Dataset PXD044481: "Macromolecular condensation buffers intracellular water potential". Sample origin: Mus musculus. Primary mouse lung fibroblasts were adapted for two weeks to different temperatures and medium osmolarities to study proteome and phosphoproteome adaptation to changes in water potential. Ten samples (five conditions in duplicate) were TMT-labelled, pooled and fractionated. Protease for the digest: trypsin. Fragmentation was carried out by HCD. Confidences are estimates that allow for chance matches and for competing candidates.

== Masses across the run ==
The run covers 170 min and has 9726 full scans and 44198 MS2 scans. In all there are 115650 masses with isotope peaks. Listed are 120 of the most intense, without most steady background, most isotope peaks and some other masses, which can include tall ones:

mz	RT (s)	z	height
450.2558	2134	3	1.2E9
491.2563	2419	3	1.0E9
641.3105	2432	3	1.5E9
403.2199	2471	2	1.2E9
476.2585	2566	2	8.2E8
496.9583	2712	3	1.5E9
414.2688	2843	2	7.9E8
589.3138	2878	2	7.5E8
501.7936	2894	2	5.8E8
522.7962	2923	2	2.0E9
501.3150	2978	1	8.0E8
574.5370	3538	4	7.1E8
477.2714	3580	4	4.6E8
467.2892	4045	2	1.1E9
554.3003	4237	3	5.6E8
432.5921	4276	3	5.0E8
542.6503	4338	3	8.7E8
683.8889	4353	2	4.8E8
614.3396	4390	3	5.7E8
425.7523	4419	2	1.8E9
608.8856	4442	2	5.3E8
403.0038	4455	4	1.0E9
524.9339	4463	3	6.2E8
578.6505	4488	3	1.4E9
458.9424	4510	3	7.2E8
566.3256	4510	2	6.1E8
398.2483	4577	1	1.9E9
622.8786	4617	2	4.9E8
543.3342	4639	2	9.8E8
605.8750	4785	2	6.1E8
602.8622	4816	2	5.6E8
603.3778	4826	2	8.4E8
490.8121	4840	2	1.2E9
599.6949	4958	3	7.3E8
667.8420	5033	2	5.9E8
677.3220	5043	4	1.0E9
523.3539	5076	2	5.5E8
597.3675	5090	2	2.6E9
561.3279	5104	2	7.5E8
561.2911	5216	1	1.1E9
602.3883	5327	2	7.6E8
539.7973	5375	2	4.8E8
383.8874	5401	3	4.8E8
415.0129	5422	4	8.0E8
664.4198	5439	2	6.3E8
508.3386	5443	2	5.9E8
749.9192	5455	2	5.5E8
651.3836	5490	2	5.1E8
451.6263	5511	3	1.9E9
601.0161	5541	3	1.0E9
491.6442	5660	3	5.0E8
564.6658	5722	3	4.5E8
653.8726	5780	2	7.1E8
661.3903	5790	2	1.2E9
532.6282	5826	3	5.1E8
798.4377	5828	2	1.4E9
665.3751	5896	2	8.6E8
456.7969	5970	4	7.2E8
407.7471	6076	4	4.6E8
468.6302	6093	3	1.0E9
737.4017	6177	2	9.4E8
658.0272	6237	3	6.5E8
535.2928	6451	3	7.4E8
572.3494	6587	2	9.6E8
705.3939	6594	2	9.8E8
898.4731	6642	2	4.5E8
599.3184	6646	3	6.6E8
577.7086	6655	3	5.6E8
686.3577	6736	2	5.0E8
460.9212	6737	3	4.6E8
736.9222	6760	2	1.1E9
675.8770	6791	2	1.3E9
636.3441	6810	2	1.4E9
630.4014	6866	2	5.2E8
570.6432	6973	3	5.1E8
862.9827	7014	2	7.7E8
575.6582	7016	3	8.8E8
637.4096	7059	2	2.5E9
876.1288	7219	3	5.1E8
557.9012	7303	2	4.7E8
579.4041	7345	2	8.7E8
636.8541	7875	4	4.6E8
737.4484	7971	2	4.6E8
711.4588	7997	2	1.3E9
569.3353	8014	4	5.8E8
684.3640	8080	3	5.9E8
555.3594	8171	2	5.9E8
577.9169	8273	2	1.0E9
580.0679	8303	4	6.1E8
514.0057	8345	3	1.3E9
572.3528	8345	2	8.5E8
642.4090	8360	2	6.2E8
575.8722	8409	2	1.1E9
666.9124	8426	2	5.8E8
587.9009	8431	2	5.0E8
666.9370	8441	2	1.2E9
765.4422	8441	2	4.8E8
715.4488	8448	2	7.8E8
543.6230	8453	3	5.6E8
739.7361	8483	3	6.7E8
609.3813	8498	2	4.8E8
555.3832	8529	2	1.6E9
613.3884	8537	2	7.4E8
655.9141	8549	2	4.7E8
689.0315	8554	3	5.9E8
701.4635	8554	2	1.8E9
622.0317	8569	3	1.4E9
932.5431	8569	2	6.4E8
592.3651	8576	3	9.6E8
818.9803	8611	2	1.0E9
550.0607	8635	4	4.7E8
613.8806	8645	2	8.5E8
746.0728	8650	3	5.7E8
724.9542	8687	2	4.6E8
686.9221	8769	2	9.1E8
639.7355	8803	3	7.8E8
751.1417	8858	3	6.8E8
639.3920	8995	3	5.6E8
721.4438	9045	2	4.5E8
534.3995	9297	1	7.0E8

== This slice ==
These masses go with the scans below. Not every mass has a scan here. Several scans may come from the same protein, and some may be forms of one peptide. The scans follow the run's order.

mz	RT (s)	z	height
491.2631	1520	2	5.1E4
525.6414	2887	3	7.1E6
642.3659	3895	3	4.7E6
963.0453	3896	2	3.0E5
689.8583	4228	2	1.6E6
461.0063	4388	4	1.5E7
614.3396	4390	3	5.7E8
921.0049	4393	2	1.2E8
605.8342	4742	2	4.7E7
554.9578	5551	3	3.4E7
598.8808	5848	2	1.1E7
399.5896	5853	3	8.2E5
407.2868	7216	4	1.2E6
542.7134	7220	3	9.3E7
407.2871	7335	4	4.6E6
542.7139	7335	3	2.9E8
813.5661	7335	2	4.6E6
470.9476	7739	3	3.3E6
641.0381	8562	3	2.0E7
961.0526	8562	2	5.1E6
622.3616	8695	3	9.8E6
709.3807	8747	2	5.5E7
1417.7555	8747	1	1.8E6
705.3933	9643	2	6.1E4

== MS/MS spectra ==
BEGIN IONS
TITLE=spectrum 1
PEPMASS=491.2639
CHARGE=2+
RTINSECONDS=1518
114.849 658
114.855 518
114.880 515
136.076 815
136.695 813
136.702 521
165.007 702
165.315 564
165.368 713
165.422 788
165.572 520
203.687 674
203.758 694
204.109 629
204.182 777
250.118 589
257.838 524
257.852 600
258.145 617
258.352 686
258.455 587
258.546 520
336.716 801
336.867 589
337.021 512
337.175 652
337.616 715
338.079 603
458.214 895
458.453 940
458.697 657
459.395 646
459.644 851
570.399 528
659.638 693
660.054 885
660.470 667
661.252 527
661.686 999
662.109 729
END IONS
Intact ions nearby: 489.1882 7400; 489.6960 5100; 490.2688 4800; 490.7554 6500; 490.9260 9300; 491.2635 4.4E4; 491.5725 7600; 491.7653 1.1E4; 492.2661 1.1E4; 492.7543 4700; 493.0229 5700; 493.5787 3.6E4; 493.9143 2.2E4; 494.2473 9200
Peptide: no peptide assigned

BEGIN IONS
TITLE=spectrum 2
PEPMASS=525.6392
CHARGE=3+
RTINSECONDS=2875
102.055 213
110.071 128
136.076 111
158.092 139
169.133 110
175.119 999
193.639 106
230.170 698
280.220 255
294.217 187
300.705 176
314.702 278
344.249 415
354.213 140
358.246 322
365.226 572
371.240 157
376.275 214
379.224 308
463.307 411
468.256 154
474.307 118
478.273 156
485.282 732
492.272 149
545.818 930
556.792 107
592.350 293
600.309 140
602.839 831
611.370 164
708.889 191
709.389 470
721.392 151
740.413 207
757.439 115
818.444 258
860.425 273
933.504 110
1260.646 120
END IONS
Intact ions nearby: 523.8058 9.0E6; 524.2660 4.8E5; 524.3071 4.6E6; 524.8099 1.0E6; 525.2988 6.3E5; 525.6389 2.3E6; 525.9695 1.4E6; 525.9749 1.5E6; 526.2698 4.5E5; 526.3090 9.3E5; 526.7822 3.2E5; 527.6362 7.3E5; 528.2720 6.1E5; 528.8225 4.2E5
Peptide: [+229.1629]-K[+229.1629]QPYDNPVR (high)
Source protein: Transmembrane 9 superfamily member 4 (Tm9sf4, Q8BH24)
Annotated peaks:
175.119,y1
371.240,y3
485.282,y4
600.309,y5
860.425,y7
294.217,b1++
358.246,b2++
545.818,b5++
602.839,b6++
158.092,y1-NH3
354.213,y3-NH3
468.256,y4-NH3
136.076,immonium Y
230.170,whole tag
Further peaks fit a co-eluting peptide: [+229.1629]-RLEEPEESK[+229.1629] (3+), giving y1 376.275, y2 463.307, y3 592.350, y4 721.392, b4 757.439, y5 818.444

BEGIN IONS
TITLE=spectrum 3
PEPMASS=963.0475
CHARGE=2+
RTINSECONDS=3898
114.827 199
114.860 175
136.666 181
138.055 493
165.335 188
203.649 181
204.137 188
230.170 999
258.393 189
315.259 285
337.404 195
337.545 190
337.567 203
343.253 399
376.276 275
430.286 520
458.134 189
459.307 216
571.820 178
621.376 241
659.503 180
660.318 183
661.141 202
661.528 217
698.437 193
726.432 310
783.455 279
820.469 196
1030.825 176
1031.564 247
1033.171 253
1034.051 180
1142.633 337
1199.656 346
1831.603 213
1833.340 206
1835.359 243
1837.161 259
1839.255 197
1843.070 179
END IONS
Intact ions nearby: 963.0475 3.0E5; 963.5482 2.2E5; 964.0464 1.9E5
Peptide: [+229.1629]-LSPAQGPPQAQSSAK[+229.1629] (high)
Source protein: WD repeat-containing protein 91 (Wdr91, Q7TMQ7)
Annotated peaks:
376.276,y1
621.376,y4
820.469,y6
1142.633,y9
571.820,y9++
1199.656,y10
343.253,b1
430.286,b2
726.432,b5
783.455,b6
315.259,a1
698.437,a5
230.170,whole tag

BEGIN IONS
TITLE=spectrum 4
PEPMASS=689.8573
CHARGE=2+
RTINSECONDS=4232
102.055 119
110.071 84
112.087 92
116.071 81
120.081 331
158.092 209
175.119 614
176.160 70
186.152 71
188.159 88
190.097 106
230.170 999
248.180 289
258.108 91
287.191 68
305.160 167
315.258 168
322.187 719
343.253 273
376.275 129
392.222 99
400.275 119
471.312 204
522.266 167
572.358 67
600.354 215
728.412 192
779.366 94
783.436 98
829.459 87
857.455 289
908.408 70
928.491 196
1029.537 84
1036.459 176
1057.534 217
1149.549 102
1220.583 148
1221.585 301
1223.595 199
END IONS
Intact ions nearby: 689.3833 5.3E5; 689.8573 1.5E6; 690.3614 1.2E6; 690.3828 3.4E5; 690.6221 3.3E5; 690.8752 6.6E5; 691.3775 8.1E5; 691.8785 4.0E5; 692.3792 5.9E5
Peptide: [+229.1629]-LQEQEAEFR (fairly high)
Source protein: Rootletin (Crocc, Q8CJ40)
Annotated peaks:
175.119,y1
322.187,y2
522.266,y4
779.366,y6
908.408,y7
1036.459,y8
343.253,b1
471.312,b2
600.354,b3
728.412,b4
857.455,b5
928.491,b6
1057.534,b7
158.092,y1-NH3
305.160,y2-NH3
315.258,a1
572.358,a3
829.459,a5
1029.537,a7
258.108,internal QE
102.055,immonium E
112.087,immonium R-NH3
120.081,immonium F
230.170,whole tag

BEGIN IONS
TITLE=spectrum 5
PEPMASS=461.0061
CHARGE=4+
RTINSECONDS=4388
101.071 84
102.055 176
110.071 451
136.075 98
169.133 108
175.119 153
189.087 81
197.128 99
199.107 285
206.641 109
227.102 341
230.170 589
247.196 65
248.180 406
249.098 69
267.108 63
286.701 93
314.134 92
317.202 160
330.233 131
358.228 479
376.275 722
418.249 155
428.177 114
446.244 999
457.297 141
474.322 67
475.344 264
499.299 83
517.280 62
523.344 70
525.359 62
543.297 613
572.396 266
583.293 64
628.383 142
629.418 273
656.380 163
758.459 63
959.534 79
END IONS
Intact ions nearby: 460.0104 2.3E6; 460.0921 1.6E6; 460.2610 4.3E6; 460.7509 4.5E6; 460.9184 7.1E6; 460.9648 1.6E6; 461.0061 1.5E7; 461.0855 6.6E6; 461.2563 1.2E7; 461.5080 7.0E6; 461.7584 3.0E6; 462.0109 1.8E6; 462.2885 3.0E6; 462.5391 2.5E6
Peptide: [+229.1629]-SEPIPESNEGPVK[+229.1629] (high)
Source protein: Protein disulfide-isomerase A3 (Pdia3, P27773)
Annotated peaks:
376.275,y1
475.344,y2
572.396,y3
286.701,y3++
629.418,y4
758.459,y5
959.534,y7
317.202,b1
446.244,b2
543.297,b3
656.380,b4
418.249,a2
628.383,a4
169.133,internal PV-CO
197.128,internal PV
199.107,internal EP-CO
227.102,internal EP
314.134,internal PES
428.177,internal PESN
102.055,immonium E
230.170,whole tag

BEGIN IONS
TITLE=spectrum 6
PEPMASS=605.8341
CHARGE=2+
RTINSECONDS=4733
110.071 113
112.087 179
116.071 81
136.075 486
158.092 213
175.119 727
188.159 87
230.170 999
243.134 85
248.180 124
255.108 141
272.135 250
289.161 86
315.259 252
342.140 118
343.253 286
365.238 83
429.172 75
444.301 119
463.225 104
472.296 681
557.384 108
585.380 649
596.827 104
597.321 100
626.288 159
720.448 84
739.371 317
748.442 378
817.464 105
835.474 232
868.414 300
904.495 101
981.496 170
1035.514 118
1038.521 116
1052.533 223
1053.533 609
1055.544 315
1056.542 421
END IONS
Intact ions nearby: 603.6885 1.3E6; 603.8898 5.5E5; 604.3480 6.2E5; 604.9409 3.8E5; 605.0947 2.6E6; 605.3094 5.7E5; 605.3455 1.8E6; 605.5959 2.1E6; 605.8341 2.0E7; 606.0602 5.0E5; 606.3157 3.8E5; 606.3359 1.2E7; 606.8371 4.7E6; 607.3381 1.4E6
Peptide: [+229.1629]-LELYSSNR (high)
Source protein: Transmembrane 9 superfamily member 4 (Tm9sf4, Q8BH24)
Annotated peaks:
175.119,y1
289.161,y2
463.225,y4
626.288,y5
739.371,y6
868.414,y7
343.253,b1
472.296,b2
585.380,b3
748.442,b4
835.474,b5
158.092,y1-NH3
272.135,y2-NH3
817.464,b5-H2O
904.495,b6-H2O
315.259,a1
444.301,a2
557.384,a3
720.448,a4
596.827,prec-H2O++
597.321,prec-NH3++
243.134,internal EL
112.087,immonium R-NH3
136.075,immonium Y
230.170,whole tag

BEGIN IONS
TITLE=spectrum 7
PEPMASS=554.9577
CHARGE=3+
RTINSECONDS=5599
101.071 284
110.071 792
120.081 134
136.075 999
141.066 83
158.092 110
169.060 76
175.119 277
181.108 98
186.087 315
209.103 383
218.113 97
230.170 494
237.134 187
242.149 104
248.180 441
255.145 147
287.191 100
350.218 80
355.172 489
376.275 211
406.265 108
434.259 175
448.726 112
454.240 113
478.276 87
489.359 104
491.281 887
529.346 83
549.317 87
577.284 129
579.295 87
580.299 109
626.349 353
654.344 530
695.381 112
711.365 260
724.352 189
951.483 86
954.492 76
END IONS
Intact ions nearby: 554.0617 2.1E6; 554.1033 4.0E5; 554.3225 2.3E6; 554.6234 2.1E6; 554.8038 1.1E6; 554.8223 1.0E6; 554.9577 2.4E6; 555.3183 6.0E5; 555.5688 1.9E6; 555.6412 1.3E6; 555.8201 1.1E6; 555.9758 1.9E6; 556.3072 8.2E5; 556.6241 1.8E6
Peptide: none found

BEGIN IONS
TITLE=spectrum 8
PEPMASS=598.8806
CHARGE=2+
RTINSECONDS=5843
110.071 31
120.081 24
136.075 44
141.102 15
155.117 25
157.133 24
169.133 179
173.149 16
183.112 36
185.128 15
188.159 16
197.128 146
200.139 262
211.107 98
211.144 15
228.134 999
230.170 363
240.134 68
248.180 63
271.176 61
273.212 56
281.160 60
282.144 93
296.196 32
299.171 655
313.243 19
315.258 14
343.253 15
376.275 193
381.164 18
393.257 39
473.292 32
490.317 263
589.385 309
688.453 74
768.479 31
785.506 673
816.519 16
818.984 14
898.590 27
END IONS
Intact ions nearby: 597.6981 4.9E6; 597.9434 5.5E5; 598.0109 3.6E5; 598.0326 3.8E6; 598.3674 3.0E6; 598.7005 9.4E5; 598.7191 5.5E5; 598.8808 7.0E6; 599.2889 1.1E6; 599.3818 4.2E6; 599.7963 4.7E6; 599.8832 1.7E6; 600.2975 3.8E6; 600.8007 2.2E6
Peptide: NLAIPVVNK[+229.1629] (high)
Source protein: Rap1 GTPase-GDP dissociation stimulator 1 (Rap1gds1, E9Q912)
Annotated peaks:
376.275,y1
490.317,y2
589.385,y3
688.453,y4
785.506,y5
393.257,y5++
898.590,y6
228.134,b2
299.171,b3
473.292,y2-NH3
768.479,y5-NH3
211.107,b2-NH3
281.160,b3-H2O
282.144,b3-NH3
200.139,a2
271.176,a3
157.133,internal LA-CO
169.133,internal PV-CO
185.128,internal LA
197.128,internal PV
211.144,internal IP
296.196,internal PVV
230.170,whole tag

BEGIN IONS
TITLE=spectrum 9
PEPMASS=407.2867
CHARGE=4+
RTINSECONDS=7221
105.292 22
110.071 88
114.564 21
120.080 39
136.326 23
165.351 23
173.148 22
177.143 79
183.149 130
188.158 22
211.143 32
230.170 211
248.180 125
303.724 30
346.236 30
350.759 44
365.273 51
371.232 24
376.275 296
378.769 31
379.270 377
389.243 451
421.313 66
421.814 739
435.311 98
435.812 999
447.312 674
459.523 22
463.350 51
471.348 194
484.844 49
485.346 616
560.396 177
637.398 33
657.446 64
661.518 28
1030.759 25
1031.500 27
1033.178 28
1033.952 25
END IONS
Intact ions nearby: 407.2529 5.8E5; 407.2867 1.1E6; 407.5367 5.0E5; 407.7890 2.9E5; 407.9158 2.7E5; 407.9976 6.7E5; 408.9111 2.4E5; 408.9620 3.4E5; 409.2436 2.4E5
Peptide: [+229.1629]-LK[+229.1629]GIVPLAK[+229.1629] (high)
Source protein: Protein disulfide-isomerase A3 (Pdia3, P27773)
Annotated peaks:
376.275,y1
447.312,y2
560.396,y3
657.446,y4
350.759,b2++
379.270,b3++
435.812,b4++
485.346,b5++
183.149,internal PL-CO
211.143,internal PL
230.170,whole tag

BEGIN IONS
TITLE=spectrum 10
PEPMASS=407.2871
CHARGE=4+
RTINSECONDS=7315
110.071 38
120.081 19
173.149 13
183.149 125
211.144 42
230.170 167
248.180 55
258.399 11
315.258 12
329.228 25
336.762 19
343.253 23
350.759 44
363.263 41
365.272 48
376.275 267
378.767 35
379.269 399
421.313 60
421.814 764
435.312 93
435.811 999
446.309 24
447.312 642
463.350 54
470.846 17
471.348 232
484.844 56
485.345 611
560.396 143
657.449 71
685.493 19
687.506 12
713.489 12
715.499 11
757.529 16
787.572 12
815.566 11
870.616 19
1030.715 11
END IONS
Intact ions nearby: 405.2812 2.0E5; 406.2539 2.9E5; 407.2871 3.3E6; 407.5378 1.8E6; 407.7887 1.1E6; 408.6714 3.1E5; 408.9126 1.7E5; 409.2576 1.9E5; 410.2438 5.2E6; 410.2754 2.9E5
The same precursor as scan 9, but 2 min later. The peaks in common include scan 9's b2++, b3++, b4++, b5++, y1, y2, y3 and y4.
Peptide: [+229.1629]-LK[+229.1629]GIVPLAK[+229.1629] (high)
Source protein: Protein disulfide-isomerase A3 (Pdia3, P27773)
Annotated peaks:
376.275,y1
447.312,y2
560.396,y3
657.449,y4
329.228,y4++
343.253,b1
350.759,b2++
757.529,b3
379.269,b3++
870.616,b4
435.811,b4++
485.345,b5++
315.258,a1
183.149,internal PL-CO
211.144,internal PL
230.170,whole tag

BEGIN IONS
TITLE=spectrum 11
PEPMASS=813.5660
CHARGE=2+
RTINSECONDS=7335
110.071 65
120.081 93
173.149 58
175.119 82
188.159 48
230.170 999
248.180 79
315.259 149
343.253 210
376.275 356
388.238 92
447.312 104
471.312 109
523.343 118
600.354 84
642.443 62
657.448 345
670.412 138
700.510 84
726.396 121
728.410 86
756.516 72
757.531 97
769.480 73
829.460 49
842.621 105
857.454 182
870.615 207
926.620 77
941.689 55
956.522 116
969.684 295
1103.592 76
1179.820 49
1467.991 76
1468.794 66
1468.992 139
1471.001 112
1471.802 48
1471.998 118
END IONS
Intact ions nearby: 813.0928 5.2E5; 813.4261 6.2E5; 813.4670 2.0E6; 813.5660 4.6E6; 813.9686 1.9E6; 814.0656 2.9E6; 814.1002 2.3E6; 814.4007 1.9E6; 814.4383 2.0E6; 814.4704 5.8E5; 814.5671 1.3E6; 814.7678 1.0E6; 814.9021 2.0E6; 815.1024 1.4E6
The same neutral mass as scan 9, at another charge, but 2 min later. The peaks in common include scan 9's y1, y2 and y4.
Peptide: [+229.1629]-LK[+229.1629]GIVPLAK[+229.1629] (high)
Source protein: Protein disulfide-isomerase A3 (Pdia3, P27773)
Annotated peaks:
376.275,y1
447.312,y2
657.448,y4
756.516,y5
926.620,y7
642.443,y8++
343.253,b1
700.510,b2
757.531,b3
870.615,b4
969.684,b5
1179.820,b7
315.259,a1
842.621,a4
941.689,a5
230.170,whole tag
Further peaks fit a co-eluting peptide: [+229.1629]-LQEQEVFFK[+229.1629] (2+), giving b2 471.312, y2 523.343, b3 600.354, y3 670.412, b4 728.410, y4 769.480, b5 857.454, b6 956.522, b7 1103.592

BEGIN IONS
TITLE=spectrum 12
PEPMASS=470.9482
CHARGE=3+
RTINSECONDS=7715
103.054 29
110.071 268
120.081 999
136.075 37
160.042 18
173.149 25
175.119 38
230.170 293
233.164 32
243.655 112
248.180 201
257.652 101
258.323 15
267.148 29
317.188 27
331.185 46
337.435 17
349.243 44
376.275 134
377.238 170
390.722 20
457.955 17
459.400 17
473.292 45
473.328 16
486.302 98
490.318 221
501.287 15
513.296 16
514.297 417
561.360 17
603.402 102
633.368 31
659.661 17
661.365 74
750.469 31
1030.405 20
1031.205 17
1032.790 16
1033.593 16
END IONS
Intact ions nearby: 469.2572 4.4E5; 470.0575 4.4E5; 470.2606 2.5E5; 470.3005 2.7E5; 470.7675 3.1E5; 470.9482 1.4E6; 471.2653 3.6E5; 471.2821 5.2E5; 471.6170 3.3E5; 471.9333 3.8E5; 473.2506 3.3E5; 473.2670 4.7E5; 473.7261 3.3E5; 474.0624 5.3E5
Peptide: [+229.1629]-FHFFINK[+229.1629] (high)
Source protein: U3 small nucleolar RNA-associated protein 25 homolog (Utp25, Q8BTT6)
Annotated peaks:
376.275,y1
490.318,y2
603.402,y3
750.469,y4
377.238,b1
514.297,b2
257.652,b2++
661.365,b3
331.185,b3++
473.292,y2-NH3
349.243,a1
486.302,a2
633.368,a3
110.071,immonium H
120.081,immonium F
230.170,whole tag

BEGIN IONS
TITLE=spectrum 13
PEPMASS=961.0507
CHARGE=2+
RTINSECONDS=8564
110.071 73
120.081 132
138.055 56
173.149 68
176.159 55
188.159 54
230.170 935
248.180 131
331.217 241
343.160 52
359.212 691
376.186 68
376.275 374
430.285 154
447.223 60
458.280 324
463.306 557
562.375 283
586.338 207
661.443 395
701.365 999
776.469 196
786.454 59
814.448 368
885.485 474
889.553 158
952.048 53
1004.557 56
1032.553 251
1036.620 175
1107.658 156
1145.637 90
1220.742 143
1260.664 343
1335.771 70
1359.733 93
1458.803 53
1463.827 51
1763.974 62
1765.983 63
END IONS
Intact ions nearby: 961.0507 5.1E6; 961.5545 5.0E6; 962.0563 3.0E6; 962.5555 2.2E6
Peptide: [+229.1629]-EVQDLAFLDVVSK[+229.1629] (high)
Source protein: Rap1 GTPase-GDP dissociation stimulator 1 (Rap1gds1, E9Q912)
Annotated peaks:
376.275,y1
463.306,y2
562.375,y3
661.443,y4
776.469,y5
889.553,y6
1036.620,y7
1107.658,y8
1220.742,y9
1335.771,y10
1463.827,y11
359.212,b1
458.280,b2
586.338,b3
701.365,b4
814.448,b5
885.485,b6
1032.553,b7
1145.637,b8
1260.664,b9
1359.733,b10
1458.803,b11
331.217,a1
430.285,a2
786.454,a5
1004.557,a7
952.048,prec-H2O++
343.160,internal VQD
376.186,internal FLD
447.223,internal DLAF
120.081,immonium F
230.170,whole tag

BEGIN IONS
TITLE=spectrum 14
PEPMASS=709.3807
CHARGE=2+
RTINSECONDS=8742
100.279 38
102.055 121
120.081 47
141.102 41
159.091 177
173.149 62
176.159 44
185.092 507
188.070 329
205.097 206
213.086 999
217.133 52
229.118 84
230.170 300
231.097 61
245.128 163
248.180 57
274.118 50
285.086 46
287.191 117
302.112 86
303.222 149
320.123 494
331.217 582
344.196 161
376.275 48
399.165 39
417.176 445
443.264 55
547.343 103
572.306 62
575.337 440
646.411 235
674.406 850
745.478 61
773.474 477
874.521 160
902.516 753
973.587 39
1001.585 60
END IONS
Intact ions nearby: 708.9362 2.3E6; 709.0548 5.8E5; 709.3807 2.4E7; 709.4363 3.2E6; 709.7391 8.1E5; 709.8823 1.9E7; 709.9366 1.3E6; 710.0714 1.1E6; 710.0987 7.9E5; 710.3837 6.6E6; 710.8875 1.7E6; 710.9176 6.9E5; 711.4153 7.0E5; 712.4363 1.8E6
Peptide: [+229.1629]-TPFVVEVPDW (high)
Source protein: Peptidyl-prolyl cis-trans isomerase C (Ppic, P30412)
Annotated peaks:
205.097,y1
320.123,y2
417.176,y3
331.217,b1
575.337,b3
674.406,b4
773.474,b5
902.516,b6
1001.585,b7
302.112,y2-H2O
399.165,y3-H2O
303.222,a1
547.343,a3
646.411,a4
745.478,a5
874.521,a6
973.587,a7
185.092,internal PD-CO
213.086,internal PD
217.133,internal PF-CO
229.118,internal VE
245.128,internal PF
344.196,internal PFV
443.264,internal PFVV
572.306,internal PFVVE
102.055,immonium E
120.081,immonium F
159.091,immonium W
230.170,whole tag

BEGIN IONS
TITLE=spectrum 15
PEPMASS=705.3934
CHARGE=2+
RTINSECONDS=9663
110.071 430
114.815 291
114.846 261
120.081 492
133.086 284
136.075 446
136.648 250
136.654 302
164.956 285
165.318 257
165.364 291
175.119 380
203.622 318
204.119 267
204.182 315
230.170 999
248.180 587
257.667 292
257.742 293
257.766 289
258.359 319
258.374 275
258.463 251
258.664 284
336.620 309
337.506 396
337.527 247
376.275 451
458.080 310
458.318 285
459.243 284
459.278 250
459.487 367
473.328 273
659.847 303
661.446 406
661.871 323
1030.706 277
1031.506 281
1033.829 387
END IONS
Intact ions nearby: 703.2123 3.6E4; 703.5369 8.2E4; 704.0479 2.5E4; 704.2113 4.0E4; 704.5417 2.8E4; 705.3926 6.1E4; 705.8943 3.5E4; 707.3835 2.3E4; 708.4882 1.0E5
Peptide: no confident match

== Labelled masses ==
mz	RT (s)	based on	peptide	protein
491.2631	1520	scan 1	unlabelled	-
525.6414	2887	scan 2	[+229.1629]-K[+229.1629]QPYDNPVR	Tm9sf4
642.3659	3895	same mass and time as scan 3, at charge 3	[+229.1629]-LSPAQGPPQAQSSAK[+229.1629]	Wdr91
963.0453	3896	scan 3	[+229.1629]-LSPAQGPPQAQSSAK[+229.1629]	Wdr91
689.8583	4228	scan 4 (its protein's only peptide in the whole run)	[+229.1629]-LQEQEAEFR	Crocc (rests on one peptide)
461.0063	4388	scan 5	[+229.1629]-SEPIPESNEGPVK[+229.1629]	Pdia3
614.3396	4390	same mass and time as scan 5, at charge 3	[+229.1629]-SEPIPESNEGPVK[+229.1629]	Pdia3
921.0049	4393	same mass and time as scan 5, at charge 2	[+229.1629]-SEPIPESNEGPVK[+229.1629]	Pdia3
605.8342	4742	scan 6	[+229.1629]-LELYSSNR	Tm9sf4
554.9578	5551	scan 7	unlabelled	-
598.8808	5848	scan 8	NLAIPVVNK[+229.1629]	Rap1gds1
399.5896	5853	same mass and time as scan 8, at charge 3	NLAIPVVNK[+229.1629]	Rap1gds1
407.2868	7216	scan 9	[+229.1629]-LK[+229.1629]GIVPLAK[+229.1629]	Pdia3
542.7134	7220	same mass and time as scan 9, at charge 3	[+229.1629]-LK[+229.1629]GIVPLAK[+229.1629]	Pdia3
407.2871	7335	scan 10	[+229.1629]-LK[+229.1629]GIVPLAK[+229.1629]	Pdia3
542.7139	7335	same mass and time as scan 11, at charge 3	[+229.1629]-LK[+229.1629]GIVPLAK[+229.1629]	Pdia3
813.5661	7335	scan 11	[+229.1629]-LK[+229.1629]GIVPLAK[+229.1629]	Pdia3
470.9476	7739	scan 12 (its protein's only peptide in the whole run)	[+229.1629]-FHFFINK[+229.1629]	Utp25 (rests on one peptide)
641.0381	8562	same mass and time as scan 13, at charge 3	[+229.1629]-EVQDLAFLDVVSK[+229.1629]	Rap1gds1
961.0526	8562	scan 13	[+229.1629]-EVQDLAFLDVVSK[+229.1629]	Rap1gds1
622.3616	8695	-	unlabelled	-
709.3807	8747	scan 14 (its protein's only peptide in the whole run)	[+229.1629]-TPFVVEVPDW	Ppic (rests on one peptide)
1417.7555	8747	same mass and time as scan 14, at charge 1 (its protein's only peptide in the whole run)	[+229.1629]-TPFVVEVPDW	Ppic (rests on one peptide)
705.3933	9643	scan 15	unlabelled	-

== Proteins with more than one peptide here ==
- Scans 2 and 6: 2 peptides of Transmembrane 9 superfamily member 4 (Tm9sf4, Q8BH24). These scans cover residues 144-151 and 475-483 of its 643 residues.
- Scans 5, 9, 10 and 11: 2 peptides of Protein disulfide-isomerase A3 (Pdia3, P27773). These scans cover residues 74-82 and 367-379 of its 505 residues.
- Scans 8 and 13: 2 peptides of Rap1 GTPase-GDP dissociation stimulator 1 (Rap1gds1, E9Q912). These scans cover residues 387-395 and 571-583 of its 607 residues.